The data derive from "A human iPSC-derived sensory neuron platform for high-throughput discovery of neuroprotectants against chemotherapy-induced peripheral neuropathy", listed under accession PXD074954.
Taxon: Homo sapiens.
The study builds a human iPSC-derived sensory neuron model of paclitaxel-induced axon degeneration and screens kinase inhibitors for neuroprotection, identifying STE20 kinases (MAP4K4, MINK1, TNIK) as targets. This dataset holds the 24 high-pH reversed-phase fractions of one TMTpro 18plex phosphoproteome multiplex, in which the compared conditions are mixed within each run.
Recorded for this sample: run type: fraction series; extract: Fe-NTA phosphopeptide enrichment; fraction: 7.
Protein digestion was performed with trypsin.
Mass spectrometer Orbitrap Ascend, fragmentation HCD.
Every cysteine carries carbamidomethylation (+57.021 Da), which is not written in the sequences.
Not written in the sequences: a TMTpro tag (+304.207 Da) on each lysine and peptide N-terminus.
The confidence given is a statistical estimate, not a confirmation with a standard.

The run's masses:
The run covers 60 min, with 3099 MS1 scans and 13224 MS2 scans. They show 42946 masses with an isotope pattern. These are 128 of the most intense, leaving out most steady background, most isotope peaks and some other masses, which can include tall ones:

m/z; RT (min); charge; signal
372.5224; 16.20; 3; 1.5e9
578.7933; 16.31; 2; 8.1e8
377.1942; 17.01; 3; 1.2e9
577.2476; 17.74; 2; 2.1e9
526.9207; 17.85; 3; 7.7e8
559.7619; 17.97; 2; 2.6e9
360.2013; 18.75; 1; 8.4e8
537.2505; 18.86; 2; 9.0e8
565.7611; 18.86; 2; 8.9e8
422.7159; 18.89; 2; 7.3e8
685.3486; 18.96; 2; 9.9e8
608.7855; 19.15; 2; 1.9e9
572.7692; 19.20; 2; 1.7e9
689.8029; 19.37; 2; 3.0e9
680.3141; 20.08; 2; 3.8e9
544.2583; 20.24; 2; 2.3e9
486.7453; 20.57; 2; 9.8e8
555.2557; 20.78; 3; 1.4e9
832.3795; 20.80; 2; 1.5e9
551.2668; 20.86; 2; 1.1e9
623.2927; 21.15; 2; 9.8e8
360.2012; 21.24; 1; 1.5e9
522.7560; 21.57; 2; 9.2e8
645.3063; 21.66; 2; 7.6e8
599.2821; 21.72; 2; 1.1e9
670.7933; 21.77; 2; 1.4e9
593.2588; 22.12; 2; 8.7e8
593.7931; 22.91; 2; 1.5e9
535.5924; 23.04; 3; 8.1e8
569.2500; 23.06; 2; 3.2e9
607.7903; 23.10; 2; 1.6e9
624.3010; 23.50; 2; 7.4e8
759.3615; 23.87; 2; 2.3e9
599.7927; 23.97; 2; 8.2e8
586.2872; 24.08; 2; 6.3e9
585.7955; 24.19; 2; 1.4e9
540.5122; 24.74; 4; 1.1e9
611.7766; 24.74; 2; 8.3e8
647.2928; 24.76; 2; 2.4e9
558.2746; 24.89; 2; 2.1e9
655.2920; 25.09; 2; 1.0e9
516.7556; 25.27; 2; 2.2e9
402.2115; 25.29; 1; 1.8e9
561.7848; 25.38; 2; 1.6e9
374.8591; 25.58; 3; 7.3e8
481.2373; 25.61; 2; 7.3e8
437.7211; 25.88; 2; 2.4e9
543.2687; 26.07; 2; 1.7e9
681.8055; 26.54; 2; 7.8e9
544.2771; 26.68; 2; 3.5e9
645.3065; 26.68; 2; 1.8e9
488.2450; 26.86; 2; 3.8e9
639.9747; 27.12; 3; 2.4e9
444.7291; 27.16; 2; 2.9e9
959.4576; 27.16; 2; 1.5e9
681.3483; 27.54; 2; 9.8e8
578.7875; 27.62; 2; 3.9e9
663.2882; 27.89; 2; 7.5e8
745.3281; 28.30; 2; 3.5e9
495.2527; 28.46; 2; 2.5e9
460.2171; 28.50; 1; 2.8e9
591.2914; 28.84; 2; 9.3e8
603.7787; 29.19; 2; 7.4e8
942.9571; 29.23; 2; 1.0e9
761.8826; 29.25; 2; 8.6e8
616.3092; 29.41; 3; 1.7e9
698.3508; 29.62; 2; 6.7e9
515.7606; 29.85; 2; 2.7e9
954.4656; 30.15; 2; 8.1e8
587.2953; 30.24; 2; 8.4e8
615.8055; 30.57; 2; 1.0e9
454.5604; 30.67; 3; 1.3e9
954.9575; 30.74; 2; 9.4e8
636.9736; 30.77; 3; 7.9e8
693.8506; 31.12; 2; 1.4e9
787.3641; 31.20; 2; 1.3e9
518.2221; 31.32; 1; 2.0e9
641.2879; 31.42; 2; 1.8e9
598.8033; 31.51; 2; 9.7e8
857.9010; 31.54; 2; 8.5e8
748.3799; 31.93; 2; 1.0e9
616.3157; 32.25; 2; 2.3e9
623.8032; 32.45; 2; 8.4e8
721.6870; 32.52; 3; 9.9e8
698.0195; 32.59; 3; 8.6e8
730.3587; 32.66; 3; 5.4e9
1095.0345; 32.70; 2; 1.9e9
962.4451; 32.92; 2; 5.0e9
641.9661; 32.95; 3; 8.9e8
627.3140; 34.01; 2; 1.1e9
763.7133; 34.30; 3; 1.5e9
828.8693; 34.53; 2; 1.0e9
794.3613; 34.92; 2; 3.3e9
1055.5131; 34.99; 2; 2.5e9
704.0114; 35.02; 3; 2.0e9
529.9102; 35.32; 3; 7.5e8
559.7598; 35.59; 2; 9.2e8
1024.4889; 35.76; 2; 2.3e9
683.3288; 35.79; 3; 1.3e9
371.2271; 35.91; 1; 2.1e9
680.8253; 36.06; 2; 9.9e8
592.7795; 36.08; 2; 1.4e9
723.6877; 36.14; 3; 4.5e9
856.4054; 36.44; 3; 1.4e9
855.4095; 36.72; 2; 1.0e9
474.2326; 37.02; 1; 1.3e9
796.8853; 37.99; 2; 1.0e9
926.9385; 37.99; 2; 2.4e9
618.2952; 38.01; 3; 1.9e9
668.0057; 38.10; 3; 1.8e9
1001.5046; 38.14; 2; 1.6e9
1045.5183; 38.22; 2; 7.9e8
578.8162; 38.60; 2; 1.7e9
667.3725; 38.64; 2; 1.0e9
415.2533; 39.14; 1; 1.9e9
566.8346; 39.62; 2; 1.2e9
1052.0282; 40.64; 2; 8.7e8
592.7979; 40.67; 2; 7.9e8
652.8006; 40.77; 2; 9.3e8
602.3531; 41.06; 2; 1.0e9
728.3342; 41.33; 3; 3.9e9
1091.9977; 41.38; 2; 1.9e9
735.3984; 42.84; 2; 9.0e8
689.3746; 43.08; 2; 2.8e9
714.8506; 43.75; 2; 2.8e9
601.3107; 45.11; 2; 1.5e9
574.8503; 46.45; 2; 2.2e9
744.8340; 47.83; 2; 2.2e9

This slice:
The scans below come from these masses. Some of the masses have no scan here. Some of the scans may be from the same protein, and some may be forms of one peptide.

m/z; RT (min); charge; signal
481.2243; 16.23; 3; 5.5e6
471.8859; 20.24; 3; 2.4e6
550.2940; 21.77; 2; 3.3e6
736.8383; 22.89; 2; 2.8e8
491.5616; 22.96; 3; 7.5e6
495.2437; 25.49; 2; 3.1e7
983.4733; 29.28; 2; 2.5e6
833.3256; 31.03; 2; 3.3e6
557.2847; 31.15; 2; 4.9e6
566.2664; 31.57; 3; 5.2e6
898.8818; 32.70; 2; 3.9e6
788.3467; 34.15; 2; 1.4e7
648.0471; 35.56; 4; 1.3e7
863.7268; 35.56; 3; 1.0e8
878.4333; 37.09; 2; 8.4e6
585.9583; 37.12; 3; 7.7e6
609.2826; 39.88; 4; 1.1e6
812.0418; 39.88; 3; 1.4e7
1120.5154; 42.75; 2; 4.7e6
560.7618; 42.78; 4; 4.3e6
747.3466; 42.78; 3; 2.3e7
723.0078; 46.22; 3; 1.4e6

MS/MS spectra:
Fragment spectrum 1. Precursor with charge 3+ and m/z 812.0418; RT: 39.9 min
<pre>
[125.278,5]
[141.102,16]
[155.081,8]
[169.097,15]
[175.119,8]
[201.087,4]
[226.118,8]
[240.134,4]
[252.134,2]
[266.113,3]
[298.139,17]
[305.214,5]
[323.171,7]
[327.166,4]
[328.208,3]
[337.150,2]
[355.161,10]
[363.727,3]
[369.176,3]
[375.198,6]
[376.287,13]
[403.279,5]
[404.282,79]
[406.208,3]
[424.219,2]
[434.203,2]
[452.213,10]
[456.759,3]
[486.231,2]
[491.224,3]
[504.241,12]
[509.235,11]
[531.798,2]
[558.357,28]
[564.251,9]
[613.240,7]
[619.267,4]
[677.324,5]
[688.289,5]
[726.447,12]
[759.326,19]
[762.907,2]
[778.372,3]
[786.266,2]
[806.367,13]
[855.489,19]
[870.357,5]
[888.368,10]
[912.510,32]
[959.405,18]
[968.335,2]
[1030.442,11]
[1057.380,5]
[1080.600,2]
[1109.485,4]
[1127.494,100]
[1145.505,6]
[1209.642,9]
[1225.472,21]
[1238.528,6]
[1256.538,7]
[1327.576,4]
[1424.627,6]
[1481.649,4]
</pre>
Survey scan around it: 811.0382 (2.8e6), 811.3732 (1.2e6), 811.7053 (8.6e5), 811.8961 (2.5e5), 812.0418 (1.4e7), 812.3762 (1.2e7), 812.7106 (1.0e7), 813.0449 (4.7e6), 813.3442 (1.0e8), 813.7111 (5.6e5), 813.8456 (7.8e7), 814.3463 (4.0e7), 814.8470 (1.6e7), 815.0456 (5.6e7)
Interpretation: VPGPAEGPAEPAAEAS[Phospho]DEAER, almost certain, 99%
Protein: Transmembrane protein 132A (TMEM132A, Q24JP5)
Peaks accounted for: y1 = 175.119; y3 = 375.198; y4 = 504.241; y5 = 619.267; y6 = 786.266; y9 = 1057.380; y11 = 1225.472; y11++ = 613.240; b1 = 404.282; b3 = 558.357; b5 = 726.447; b6 = 855.489; b7 = 912.510; b9 = 1080.600; b10 = 1209.642; y4-H2O = 486.231; y6-H3PO4 = 688.289; y7-H3PO4 = 759.326; y8-H3PO4 = 888.368; y8-H2O = 968.335; y9-H3PO4 = 959.405; y10-H3PO4 = 1030.442; y11-H3PO4 = 1127.494; y11-H3PO4++ = 564.251; y12-H3PO4 = 1256.538; y13-H3PO4 = 1327.576; y14-H3PO4 = 1424.627; y15-H3PO4 = 1481.649; a1 = 376.287; p-NH3+++ = 806.367; int. PA-CO = 141.102; int. PG = 155.081; int. PA = 169.097; int. AE = 201.087; int. GPA = 226.118; int. PAA = 240.134; int. PGP = 252.134; int. PAE = 298.139; int. PGPA = 323.171; int. GPAE = 355.161; int. AEPA = 369.176; int. PGPAE = 452.213; int. PGPAEG = 509.235; whole tag = 305.214

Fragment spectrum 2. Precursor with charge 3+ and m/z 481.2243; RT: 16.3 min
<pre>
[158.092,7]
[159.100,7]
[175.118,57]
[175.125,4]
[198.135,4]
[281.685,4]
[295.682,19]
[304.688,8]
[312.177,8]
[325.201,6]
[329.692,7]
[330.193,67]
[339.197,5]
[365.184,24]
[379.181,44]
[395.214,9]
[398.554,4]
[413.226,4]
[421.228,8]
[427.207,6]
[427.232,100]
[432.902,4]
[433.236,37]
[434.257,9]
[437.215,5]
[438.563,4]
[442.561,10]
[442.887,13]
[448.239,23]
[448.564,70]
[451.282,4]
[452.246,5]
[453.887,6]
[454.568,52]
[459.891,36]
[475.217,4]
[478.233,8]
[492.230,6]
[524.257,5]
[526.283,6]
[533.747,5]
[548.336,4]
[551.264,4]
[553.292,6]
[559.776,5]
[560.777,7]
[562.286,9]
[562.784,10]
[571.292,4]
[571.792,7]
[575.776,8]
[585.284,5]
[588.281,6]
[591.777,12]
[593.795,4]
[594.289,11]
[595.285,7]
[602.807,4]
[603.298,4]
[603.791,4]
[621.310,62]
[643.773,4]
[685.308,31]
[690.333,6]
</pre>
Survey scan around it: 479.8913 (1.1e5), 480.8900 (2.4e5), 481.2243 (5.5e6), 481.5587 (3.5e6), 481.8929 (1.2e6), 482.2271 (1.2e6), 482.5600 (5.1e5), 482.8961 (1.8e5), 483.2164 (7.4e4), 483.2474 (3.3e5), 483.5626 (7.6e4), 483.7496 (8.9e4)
Interpretation: ERS[Phospho]PEM[Oxidation]HR, almost certain, 99%
Protein: Transmembrane and coiled-coil domains protein 2 (TMCC2, O75069)
Peaks accounted for: y1 = 175.118; y2 = 312.177; y5 = 685.308; b1 = 434.257; b2++ = 295.682; b3++ = 379.181; b5++ = 492.230; y1-NH3 = 158.092; y3-CH4SO = 395.214; y4-CH4SO = 524.257; y5-CH4SO = 621.310; b3-H3PO4++ = 330.193; b7-H3PO4++ = 585.284; p-H3PO4+++ = 448.564; p-CH4SO+++ = 459.891; p-H2O+++ = 475.217

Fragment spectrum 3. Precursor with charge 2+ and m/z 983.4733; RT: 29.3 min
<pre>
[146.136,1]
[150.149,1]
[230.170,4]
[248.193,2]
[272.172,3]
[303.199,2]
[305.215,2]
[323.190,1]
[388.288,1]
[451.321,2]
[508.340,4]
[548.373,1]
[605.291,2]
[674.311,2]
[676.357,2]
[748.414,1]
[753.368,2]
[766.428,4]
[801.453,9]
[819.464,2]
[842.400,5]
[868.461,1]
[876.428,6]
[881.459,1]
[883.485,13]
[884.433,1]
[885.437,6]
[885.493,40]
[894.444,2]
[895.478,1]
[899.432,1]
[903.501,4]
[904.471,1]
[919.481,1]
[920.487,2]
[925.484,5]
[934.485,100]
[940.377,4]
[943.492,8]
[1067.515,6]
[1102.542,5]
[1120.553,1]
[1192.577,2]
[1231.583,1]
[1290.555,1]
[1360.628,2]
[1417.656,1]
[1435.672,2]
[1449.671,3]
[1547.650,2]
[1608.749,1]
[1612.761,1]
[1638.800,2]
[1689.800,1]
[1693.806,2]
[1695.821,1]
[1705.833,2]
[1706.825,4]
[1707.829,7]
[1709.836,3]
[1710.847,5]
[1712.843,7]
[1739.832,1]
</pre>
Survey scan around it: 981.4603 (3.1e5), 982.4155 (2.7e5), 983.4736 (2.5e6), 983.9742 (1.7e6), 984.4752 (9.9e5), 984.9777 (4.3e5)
Interpretation: GS[Phospho]RVDGEDEEGK, highly likely, 85%; alternatively none of these, less likely, 15%
Protein: A-kinase anchor protein 8-like (AKAP8L, Q9ULX6)
Peaks accounted for: y1 = 451.321; y2 = 508.340; y4 = 766.428; y5 = 881.459; y7 = 1067.515; b5 = 899.432; y4-H2O = 748.414; b5-H3PO4 = 801.453; b8-H3PO4 = 1102.542; b9-H3PO4 = 1231.583; b10-H3PO4 = 1360.628; b11-H3PO4 = 1417.656; p-H3PO4++ = 934.485; whole tag = 305.215

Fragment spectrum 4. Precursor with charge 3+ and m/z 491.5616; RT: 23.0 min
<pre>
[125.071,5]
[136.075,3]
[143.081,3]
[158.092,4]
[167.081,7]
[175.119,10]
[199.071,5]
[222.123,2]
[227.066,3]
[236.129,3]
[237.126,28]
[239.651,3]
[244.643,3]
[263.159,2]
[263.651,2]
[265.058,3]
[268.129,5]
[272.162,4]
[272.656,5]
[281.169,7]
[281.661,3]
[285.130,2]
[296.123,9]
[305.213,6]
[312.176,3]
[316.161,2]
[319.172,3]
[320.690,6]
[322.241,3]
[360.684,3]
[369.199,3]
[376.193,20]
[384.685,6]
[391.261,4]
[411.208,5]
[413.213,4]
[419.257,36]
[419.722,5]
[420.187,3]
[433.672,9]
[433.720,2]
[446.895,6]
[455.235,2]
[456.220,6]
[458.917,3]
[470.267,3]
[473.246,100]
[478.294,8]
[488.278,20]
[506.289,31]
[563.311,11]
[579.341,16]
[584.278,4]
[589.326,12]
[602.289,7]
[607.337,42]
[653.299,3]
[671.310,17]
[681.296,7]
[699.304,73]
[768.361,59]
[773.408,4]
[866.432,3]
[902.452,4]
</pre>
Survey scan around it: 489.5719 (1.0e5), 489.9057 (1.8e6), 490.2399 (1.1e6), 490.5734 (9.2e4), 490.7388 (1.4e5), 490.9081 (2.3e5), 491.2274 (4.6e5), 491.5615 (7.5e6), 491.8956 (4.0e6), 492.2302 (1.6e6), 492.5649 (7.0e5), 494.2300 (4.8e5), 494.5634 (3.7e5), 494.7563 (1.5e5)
Interpretation: NSTPS[Phospho]EPGSGR, almost certain, 99%
Protein: Hepatoma-derived growth factor (HDGF, P51858)
Peaks accounted for: y1 = 175.119; y3 = 319.172; y4 = 376.193; y5 = 473.246; y5++ = 237.126; y6 = 602.289; y8++ = 433.672; b1 = 419.257; b2 = 506.289; b3 = 607.337; y1-NH3 = 158.092; y5-H2O = 455.235; y5-NH3 = 456.220; y6-H2O = 584.278; y7-H3PO4 = 671.310; y8-H3PO4 = 768.361; y8-H3PO4++ = 384.685; b2-H2O = 488.278; b3-H2O = 589.326; b5-H3PO4 = 773.408; b6-H3PO4 = 902.452; a1 = 391.261; a2 = 478.294; a3 = 579.341; int. PS[Phospho] = 265.058; whole tag = 305.213

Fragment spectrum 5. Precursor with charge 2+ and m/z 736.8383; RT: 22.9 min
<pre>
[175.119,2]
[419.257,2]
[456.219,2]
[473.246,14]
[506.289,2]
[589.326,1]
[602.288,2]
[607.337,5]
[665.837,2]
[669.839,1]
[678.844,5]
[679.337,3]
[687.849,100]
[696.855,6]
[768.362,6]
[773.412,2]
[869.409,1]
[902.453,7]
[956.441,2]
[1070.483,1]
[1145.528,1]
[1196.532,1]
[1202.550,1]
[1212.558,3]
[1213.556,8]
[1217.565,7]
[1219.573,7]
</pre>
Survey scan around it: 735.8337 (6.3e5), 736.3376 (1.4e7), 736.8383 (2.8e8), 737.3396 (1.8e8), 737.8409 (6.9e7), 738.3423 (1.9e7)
Same neutral mass as scan 4, at another charge and at about the same time. Recurring here: that scan's b1, b2, b3, y1, y5 and y6.
Interpretation: NSTPS[Phospho]EPGSGR, almost certain, 98%
Protein: Hepatoma-derived growth factor (HDGF, P51858)
Peaks accounted for: y1 = 175.119; y5 = 473.246; y6 = 602.288; b1 = 419.257; b2 = 506.289; b3 = 607.337; y5-NH3 = 456.219; y8-H3PO4 = 768.362; y9-H3PO4 = 869.409; y10-H3PO4 = 956.441; b3-H2O = 589.326; b5-H3PO4 = 773.412; b6-H3PO4 = 902.453; p-H3PO4++ = 687.849

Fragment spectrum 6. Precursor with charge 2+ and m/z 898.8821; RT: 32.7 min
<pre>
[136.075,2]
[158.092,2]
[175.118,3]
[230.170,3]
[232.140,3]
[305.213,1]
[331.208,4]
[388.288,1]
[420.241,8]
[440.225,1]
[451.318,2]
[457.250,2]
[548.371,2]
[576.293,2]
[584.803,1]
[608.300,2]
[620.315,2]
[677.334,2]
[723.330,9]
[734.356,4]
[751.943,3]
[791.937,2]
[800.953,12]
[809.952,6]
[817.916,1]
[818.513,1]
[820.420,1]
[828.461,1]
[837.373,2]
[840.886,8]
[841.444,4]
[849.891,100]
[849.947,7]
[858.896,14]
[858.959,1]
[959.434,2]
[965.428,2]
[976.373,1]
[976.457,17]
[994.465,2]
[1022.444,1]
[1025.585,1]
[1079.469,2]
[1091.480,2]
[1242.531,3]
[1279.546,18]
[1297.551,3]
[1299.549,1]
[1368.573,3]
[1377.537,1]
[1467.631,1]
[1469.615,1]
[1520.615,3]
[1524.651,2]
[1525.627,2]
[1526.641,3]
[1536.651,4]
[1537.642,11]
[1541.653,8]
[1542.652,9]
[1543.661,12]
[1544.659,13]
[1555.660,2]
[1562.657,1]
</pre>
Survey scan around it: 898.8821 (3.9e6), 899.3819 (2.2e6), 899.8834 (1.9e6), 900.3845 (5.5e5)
Interpretation: DGMDNQGGYGS[Phospho]VGR, almost certain, 99%
Protein: Heterogeneous nuclear ribonucleoprotein H3 (HNRNPH3, P31942)
Peaks accounted for: y1 = 175.118; y2 = 232.140; y3 = 331.208; y13 = 1377.537; b1 = 420.241; b3 = 608.300; b4 = 723.330; b5 = 837.373; b6 = 965.428; b7 = 1022.444; b8 = 1079.469; b9 = 1242.531; b10 = 1299.549; y1-NH3 = 158.092; y5-H3PO4 = 457.250; y6-H3PO4 = 620.315; y7-H3PO4 = 677.334; y8-H3PO4 = 734.356; y10-H3PO4 = 976.457; y11-H3PO4 = 1091.480; y13-H3PO4 = 1279.546; b11-H3PO4 = 1368.573; b12-H3PO4 = 1467.631; b13-H3PO4 = 1524.651; p-H3PO4++ = 849.891; imm(Y) = 136.075; whole tag = 305.213

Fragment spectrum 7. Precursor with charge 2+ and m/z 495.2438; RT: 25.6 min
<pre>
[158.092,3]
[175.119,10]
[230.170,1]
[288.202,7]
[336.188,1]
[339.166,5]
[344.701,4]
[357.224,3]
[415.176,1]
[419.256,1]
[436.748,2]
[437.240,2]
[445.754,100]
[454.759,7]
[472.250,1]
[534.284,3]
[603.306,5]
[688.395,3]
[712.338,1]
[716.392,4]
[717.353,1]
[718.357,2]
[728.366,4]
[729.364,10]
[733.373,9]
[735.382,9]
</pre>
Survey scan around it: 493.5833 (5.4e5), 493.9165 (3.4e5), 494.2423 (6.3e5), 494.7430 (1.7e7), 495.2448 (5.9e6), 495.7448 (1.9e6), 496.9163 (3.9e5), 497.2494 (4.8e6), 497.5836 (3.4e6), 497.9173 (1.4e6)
Interpretation: no reliable match

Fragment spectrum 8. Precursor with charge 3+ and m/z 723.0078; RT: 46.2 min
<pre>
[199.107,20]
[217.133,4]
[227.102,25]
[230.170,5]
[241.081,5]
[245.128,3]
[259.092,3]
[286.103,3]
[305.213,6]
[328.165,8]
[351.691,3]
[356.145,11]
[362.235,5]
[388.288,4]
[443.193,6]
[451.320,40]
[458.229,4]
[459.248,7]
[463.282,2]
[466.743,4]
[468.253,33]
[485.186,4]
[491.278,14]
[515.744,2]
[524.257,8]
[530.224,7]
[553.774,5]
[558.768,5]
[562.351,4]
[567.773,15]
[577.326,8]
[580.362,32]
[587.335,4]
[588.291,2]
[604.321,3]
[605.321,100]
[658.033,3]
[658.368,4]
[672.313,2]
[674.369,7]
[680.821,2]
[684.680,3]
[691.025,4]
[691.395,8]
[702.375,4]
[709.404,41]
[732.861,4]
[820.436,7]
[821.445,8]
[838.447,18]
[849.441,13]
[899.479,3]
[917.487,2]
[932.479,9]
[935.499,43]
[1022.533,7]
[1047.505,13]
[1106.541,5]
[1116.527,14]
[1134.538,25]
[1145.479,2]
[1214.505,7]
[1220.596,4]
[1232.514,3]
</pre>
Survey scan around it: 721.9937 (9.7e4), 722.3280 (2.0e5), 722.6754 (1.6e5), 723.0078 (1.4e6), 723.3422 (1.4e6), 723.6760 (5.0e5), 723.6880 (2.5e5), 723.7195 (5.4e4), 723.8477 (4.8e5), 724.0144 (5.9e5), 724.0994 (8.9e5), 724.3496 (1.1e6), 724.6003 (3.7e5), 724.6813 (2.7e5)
Interpretation: GENPFT[Phospho]DSPEEEK, almost certain, 99%
Protein: A-kinase anchor protein 8-like (AKAP8L, Q9ULX6)
Peaks accounted for: y1 = 451.320; y2 = 580.362; y3 = 709.404; y4 = 838.447; y5 = 935.499; y5++ = 468.253; y6 = 1022.533; b1 = 362.235; b2 = 491.278; b3 = 605.321; b4 = 702.375; b5 = 849.441; b7 = 1145.479; b8 = 1232.514; y2-H2O = 562.351; y3-H2O = 691.395; y4-H2O = 820.436; y5-H2O = 917.487; y5-H2O++ = 459.248; y8-H3PO4 = 1220.596; y10-H3PO4++ = 732.861; b3-NH3 = 588.291; b6-H3PO4 = 932.479; b7-H3PO4 = 1047.505; b8-H3PO4 = 1134.538; b8-H2O = 1214.505; a2 = 463.282; a3 = 577.326; a5 = 821.445; int. PE-CO = 199.107; int. PF-CO = 217.133; int. PE = 227.102; int. EE-H2O = 241.081; int. PF = 245.128; int. EE = 259.092; int. PEE = 356.145; int. PEEE = 485.186; whole tag = 305.213

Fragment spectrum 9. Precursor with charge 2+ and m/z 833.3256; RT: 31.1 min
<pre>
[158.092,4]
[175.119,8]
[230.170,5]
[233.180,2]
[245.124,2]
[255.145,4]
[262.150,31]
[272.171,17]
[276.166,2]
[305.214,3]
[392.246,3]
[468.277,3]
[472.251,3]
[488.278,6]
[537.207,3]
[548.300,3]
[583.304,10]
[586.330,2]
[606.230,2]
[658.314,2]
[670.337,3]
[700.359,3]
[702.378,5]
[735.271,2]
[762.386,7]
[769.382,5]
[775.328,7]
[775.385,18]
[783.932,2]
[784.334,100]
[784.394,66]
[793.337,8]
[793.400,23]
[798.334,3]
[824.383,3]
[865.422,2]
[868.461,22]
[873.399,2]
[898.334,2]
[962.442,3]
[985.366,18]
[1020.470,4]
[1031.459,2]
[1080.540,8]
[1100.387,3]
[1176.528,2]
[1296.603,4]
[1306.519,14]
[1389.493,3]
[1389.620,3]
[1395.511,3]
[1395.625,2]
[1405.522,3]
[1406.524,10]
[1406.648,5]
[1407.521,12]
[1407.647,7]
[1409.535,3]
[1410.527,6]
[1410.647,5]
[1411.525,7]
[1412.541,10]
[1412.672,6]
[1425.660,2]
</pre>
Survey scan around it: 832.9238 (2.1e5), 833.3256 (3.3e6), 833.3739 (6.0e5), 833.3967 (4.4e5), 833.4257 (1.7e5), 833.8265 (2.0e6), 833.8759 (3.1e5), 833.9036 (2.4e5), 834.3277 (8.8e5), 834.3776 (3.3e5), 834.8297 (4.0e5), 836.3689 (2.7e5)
Interpretation: YDSYES[Phospho]CDSR, almost certain, 99%
Protein: A-kinase anchor protein 8-like (AKAP8L, Q9ULX6)
Peaks accounted for: y1 = 175.119; y2 = 262.150; y4 = 537.207; b1 = 468.277; b2 = 583.304; b3 = 670.337; b5 = 962.442; y1-NH3 = 158.092; y2-NH3 = 245.124; y5-H3PO4 = 606.230; y6-H3PO4 = 735.271; y7-H3PO4 = 898.334; y8-H3PO4 = 985.366; y9-H3PO4 = 1100.387; b6-H3PO4 = 1031.459; b8-H3PO4 = 1306.519; p-H3PO4++ = 784.334; whole tag = 305.214

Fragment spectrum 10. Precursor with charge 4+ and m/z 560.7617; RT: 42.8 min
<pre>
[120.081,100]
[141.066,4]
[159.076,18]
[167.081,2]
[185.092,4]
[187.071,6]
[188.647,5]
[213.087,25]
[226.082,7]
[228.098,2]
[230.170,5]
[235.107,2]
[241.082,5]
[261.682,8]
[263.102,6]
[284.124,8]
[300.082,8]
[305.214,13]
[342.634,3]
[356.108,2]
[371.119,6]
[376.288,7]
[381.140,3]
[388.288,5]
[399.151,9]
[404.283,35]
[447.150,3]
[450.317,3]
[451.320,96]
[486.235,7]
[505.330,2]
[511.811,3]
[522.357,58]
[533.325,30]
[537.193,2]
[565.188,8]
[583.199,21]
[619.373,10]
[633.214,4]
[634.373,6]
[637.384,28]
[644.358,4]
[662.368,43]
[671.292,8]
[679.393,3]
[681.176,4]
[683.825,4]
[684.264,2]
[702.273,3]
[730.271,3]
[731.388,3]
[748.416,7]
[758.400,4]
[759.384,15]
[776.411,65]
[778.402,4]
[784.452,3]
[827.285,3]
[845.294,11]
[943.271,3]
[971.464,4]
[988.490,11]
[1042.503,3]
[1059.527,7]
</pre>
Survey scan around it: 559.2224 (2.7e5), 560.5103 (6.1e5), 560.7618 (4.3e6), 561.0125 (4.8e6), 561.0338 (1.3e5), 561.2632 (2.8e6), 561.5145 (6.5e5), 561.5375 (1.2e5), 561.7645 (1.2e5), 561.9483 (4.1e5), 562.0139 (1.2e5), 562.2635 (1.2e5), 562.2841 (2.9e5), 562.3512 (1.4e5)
Interpretation: VEENPDADS[Phospho]DFDAK, almost certain, 99%
Protein: Nuclear speckle splicing regulatory protein 1 (NSRP1, Q9H0G5)
Peaks accounted for: y1 = 451.320; y2 = 522.357; y2++ = 261.682; y3 = 637.384; y4 = 784.452; b1 = 404.283; b2 = 533.325; b3 = 662.368; b4 = 776.411; b6 = 988.490; b7 = 1059.527; y3-H2O = 619.373; y10-H3PO4++ = 683.825; b3-H2O = 644.358; b4-H2O = 758.400; b4-NH3 = 759.384; b6-NH3 = 971.464; b7-NH3 = 1042.503; a1 = 376.288; a2 = 505.330; a3 = 634.373; a4 = 748.416; int. DA-CO = 159.076; int. PD-CO = 185.092; int. DA = 187.071; int. PD = 213.087; int. DF-CO = 235.107; int. DF = 263.102; int. PDA = 284.124; int. PDAD = 399.151; int. PDADS[Phospho]D = 681.176; imm(F) = 120.081; whole tag = 305.214

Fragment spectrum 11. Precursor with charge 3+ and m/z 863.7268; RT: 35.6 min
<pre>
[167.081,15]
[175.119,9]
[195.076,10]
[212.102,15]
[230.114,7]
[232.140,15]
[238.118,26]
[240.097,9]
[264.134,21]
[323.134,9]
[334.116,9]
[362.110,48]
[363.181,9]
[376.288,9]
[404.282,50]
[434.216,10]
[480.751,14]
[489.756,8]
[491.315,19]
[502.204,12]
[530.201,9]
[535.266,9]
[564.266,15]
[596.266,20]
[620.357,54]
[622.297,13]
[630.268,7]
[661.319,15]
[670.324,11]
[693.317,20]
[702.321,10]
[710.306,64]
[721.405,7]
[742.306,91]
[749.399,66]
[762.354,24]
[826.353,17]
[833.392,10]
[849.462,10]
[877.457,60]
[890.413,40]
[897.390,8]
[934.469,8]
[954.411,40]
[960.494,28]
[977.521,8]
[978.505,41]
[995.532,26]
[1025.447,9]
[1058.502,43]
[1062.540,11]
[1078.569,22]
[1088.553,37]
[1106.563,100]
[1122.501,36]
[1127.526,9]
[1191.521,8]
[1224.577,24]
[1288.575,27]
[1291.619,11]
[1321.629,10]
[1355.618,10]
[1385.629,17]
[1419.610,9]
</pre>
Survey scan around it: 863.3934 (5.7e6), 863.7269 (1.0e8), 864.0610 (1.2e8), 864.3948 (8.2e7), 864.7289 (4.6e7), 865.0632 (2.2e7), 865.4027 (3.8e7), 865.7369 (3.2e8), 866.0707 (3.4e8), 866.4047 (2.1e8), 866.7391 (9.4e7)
Interpretation: VSEEQTQPPS[Phospho]PAGAGM[Oxidation]STAMGR, almost certain, 99%
Protein: Gamma-interferon-inducible protein 16 (IFI16, Q16666)
Peaks accounted for: y1 = 175.119; y2 = 232.140; y3 = 363.181; y4 = 434.216; y5 = 535.266; y6 = 622.297; y8 = 826.353; y9 = 897.390; y10 = 954.411; y11 = 1025.447; y12 = 1122.501; y15++ = 742.306; b1 = 404.282; b2 = 491.315; b3 = 620.357; b4 = 749.399; b5 = 877.457; b6 = 978.505; b7 = 1106.563; y8-CH4SO = 762.354; y9-CH4SO = 833.392; y10-CH4SO = 890.413; y12-CH4SO = 1058.502; y13-H3PO4 = 1191.521; y13-H3PO4++ = 596.266; y14-H3PO4 = 1288.575; y15-H3PO4 = 1385.629; y15-CH4SO = 1419.610; y15-H3PO4++ = 693.317; y15-CH4SO++ = 710.306; b6-H2O = 960.494; b7-H2O = 1088.553; a1 = 376.288; a4 = 721.405; a5 = 849.462; a7 = 1078.569; int. QT-H2O = 212.102; int. QT = 230.114; int. PPS[Phospho] = 362.110; int. PPS[Phospho]PA = 530.201

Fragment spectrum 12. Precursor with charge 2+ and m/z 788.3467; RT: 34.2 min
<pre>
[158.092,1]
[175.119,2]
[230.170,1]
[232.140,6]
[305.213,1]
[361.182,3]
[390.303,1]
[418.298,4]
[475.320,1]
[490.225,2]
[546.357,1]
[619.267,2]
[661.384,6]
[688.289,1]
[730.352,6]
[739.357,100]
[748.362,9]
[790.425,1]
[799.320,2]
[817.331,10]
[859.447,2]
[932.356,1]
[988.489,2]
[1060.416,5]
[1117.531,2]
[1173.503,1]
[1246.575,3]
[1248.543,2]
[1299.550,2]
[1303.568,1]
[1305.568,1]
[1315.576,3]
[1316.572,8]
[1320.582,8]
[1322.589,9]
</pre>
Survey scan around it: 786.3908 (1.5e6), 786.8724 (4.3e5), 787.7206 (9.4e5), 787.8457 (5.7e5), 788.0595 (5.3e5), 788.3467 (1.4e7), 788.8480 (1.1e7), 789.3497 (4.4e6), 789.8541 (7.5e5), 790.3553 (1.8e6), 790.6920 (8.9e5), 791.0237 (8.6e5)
Interpretation: LGADES[Phospho]EEEGR, almost certain, 99%
Protein: Nardilysin (NRDC, O43847)
Peaks accounted for: y1 = 175.119; y2 = 232.140; y3 = 361.182; y4 = 490.225; y5 = 619.267; b1 = 418.298; b2 = 475.320; b3 = 546.357; b4 = 661.384; b5 = 790.425; y1-NH3 = 158.092; y6-H3PO4 = 688.289; y7-H3PO4 = 817.331; y8-H3PO4 = 932.356; y10-H3PO4 = 1060.416; b6-H3PO4 = 859.447; b7-H3PO4 = 988.489; b8-H3PO4 = 1117.531; b9-H3PO4 = 1246.575; a1 = 390.303; p-H3PO4++ = 739.357; whole tag = 305.213

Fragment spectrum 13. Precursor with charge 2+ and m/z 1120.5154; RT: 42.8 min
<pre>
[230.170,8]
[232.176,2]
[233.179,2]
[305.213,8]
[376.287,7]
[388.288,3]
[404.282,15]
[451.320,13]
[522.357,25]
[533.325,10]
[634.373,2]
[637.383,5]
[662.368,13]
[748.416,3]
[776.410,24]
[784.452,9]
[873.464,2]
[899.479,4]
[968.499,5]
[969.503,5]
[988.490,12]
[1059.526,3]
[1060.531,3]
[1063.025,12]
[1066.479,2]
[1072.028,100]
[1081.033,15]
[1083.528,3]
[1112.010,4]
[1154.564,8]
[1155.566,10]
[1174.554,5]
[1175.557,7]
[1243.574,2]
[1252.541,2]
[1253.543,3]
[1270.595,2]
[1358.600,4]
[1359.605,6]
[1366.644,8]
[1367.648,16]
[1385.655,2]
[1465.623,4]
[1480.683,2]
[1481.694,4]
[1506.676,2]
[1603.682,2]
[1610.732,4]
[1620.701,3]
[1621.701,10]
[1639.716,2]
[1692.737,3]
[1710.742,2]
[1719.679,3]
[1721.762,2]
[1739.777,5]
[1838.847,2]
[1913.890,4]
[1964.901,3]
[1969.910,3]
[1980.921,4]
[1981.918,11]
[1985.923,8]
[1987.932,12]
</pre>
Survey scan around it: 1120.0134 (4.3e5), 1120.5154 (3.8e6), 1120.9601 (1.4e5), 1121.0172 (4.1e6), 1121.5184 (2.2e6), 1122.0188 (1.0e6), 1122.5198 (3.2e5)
Same neutral mass as scan 10, at another charge and at about the same time. Recurring here: that scan's b3, b4, b6, b7, y1, y2, y3 and y4.
Interpretation: VEENPDADS[Phospho]DFDAK, almost certain, 99%
Protein: Nuclear speckle splicing regulatory protein 1 (NSRP1, Q9H0G5)
Peaks accounted for: y1 = 451.320; y2 = 522.357; y3 = 637.383; y4 = 784.452; y5 = 899.479; y6 = 1066.479; y8 = 1252.541; b1 = 404.282; b2 = 533.325; b3 = 662.368; b4 = 776.410; b5 = 873.464; b6 = 988.490; b7 = 1059.526; b8 = 1174.554; y6-H3PO4 = 968.499; y7-H3PO4 = 1083.528; y8-H3PO4 = 1154.564; y10-H3PO4 = 1366.644; y11-H3PO4 = 1480.683; b9-H3PO4 = 1243.574; b10-H3PO4 = 1358.600; b12-H3PO4 = 1620.701; a1 = 376.287; a3 = 634.373; a4 = 748.416; p-NH3++ = 1112.010; whole tag = 305.213; y6-H3PO4 isotope = 969.503; b7 isotope = 1060.531; y8-H3PO4 isotope = 1155.566; b8 isotope = 1175.557; y8 isotope = 1253.543

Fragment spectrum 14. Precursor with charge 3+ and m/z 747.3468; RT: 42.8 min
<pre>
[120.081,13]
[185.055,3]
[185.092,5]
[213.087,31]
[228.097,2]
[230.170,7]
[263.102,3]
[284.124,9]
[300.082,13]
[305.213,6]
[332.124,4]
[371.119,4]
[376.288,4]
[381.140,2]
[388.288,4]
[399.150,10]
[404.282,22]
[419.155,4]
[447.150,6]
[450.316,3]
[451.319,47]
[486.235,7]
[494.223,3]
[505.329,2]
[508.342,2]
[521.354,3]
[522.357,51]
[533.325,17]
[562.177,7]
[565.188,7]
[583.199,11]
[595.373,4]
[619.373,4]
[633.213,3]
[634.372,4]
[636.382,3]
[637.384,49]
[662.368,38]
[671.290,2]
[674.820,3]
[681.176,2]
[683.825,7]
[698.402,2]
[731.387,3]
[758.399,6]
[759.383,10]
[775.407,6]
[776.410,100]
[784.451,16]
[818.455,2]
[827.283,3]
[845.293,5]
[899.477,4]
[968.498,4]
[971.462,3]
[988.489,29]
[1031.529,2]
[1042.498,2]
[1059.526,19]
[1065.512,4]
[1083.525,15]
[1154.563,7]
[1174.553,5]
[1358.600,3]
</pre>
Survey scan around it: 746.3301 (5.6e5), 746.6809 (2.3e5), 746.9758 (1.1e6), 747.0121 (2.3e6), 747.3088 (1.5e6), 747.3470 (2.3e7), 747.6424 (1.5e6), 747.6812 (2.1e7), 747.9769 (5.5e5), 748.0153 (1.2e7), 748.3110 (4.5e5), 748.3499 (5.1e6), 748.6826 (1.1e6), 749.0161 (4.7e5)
The same neutral mass as scan 10, in a different charge state and at about the same time. Shared peaks include that scan's b3, b4, b6, b7, y1, y2, y3 and y4.
Interpretation: VEENPDADS[Phospho]DFDAK, almost certain, 99%
Protein: Nuclear speckle splicing regulatory protein 1 (NSRP1, Q9H0G5)
Peaks accounted for: y1 = 451.319; y2 = 522.357; y3 = 637.384; y4 = 784.451; y5 = 899.477; b1 = 404.282; b2 = 533.325; b3 = 662.368; b4 = 776.410; b6 = 988.489; b7 = 1059.526; b8 = 1174.553; y3-H2O = 619.373; y6-H3PO4 = 968.498; y7-H3PO4 = 1083.525; y8-H3PO4 = 1154.563; y10-H3PO4++ = 683.825; b4-H2O = 758.399; b4-NH3 = 759.383; b6-NH3 = 971.462; b7-NH3 = 1042.498; b10-H3PO4 = 1358.600; a1 = 376.288; a2 = 505.329; a3 = 634.372; a7 = 1031.529; int. PD-CO = 185.092; int. PD = 213.087; int. DF = 263.102; int. PDA = 284.124; int. PDAD = 399.150; int. PDADS[Phospho]D = 681.176; imm(F) = 120.081; whole tag = 305.213

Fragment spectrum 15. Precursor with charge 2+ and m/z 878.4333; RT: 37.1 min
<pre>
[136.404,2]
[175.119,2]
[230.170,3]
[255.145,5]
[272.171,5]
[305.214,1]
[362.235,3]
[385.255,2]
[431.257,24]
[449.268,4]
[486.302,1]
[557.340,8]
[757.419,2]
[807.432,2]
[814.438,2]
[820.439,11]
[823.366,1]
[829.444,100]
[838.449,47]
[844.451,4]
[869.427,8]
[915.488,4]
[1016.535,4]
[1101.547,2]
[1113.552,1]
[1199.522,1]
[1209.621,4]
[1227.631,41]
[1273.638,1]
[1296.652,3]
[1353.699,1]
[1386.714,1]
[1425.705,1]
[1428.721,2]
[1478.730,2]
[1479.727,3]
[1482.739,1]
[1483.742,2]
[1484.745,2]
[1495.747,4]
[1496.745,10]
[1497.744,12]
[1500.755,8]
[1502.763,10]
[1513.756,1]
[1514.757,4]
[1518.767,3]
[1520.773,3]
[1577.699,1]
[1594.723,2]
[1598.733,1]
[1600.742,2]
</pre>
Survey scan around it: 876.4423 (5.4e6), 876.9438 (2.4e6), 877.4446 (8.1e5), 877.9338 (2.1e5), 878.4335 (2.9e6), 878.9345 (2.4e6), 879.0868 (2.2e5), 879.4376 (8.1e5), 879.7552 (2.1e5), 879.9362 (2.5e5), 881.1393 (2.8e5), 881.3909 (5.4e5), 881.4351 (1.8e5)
Interpretation: GS[Phospho]PNTASAEATLPR, almost certain, 99%
Protein: Integrator complex assembly factor BRAT1 (BRAT1, Q6PJG6)
Peaks accounted for: y1 = 175.119; y2 = 272.171; y3 = 385.255; y4 = 486.302; y5 = 557.340; y7 = 757.419; y8 = 844.451; y9 = 915.488; y10 = 1016.535; y12 = 1227.631; b1 = 362.235; b9 = 1199.522; y2-NH3 = 255.145; y11-NH3 = 1113.552; y12-H2O = 1209.621; y13-H3PO4 = 1296.652; b2-H3PO4 = 431.257; b5-H2O = 823.366; b6-H3PO4 = 814.438; b9-H3PO4 = 1101.547; b11-H3PO4 = 1273.638; b12-H3PO4 = 1386.714; p-H3PO4++ = 829.444; p-H2O++ = 869.427; whole tag = 305.214

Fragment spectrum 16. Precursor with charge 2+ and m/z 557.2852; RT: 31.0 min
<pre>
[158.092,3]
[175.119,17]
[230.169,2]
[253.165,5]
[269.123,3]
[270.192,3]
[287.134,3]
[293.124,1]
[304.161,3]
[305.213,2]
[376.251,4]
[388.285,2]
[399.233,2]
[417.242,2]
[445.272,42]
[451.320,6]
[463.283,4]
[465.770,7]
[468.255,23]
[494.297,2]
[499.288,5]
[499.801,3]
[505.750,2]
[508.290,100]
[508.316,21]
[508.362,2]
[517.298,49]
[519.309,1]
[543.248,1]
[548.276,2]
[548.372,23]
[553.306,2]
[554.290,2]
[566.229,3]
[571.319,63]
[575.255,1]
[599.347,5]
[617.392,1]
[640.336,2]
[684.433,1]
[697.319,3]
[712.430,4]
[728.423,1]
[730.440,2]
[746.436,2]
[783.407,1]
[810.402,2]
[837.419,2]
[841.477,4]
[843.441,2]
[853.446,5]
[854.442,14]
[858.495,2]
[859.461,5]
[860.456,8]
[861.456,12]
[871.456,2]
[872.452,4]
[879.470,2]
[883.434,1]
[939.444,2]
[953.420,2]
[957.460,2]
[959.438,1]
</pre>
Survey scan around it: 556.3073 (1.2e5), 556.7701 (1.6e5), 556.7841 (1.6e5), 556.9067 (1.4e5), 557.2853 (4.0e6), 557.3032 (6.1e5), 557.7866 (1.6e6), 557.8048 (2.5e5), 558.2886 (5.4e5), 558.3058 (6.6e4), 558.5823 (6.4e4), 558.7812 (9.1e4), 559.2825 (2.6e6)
Interpretation: AS[Phospho]PGLER, almost certain, 99%
Protein: Membrane-associated phosphatidylinositol transfer protein 2 (PITPNM2, Q9BZ72)
Peaks accounted for: y1 = 175.119; y2 = 304.161; y3 = 417.242; y5 = 571.319; b1 = 376.251; b2 = 543.248; b4 = 697.319; b5 = 810.402; b6 = 939.444; y1-NH3 = 158.092; y2-NH3 = 287.134; y3-H2O = 399.233; y5-H2O = 553.306; y5-NH3 = 554.290; y6-H3PO4 = 640.336; b2-H3PO4 = 445.272; b4-H3PO4 = 599.347; b5-H3PO4 = 712.430; b6-H3PO4 = 841.477; p-H3PO4++ = 508.290; p-H2O++ = 548.276; whole tag = 305.213

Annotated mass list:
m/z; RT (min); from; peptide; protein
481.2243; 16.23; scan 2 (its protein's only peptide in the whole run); ERS[Phospho]PEM[Oxidation]HR; TMCC2 (rests on one peptide)
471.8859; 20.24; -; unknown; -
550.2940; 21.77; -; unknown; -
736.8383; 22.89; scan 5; NSTPS[Phospho]EPGSGR; HDGF
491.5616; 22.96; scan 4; NSTPS[Phospho]EPGSGR; HDGF
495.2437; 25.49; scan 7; unknown; -
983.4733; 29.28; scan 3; GS[Phospho]RVDGEDEEGK; AKAP8L
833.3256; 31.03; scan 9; YDSYES[Phospho]CDSR; AKAP8L
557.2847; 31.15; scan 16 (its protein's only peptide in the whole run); AS[Phospho]PGLER; PITPNM2 (rests on one peptide)
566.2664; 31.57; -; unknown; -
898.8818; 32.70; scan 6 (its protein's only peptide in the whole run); DGMDNQGGYGS[Phospho]VGR; HNRNPH3 (rests on one peptide)
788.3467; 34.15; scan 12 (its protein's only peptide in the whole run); LGADES[Phospho]EEEGR; NRDC (rests on one peptide)
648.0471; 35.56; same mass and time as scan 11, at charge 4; VSEEQTQPPS[Phospho]PAGAGM[Oxidation]STAMGR; IFI16
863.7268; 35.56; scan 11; VSEEQTQPPS[Phospho]PAGAGM[Oxidation]STAMGR; IFI16
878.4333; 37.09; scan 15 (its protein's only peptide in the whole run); GS[Phospho]PNTASAEATLPR; BRAT1 (rests on one peptide)
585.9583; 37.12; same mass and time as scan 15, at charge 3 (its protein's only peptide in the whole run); GS[Phospho]PNTASAEATLPR; BRAT1 (rests on one peptide)
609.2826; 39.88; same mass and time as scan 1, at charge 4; VPGPAEGPAEPAAEAS[Phospho]DEAER; TMEM132A
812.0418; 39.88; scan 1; VPGPAEGPAEPAAEAS[Phospho]DEAER; TMEM132A
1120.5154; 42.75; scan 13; VEENPDADS[Phospho]DFDAK; NSRP1
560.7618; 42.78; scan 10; VEENPDADS[Phospho]DFDAK; NSRP1
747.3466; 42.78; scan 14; VEENPDADS[Phospho]DFDAK; NSRP1
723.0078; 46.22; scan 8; GENPFT[Phospho]DSPEEEK; AKAP8L

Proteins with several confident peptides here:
- Scans 3, 8 and 9: 3 peptides of A-kinase anchor protein 8-like (AKAP8L, Q9ULX6). These scans cover residues 122-131, 325-336 and 545-557 of its 646 residues.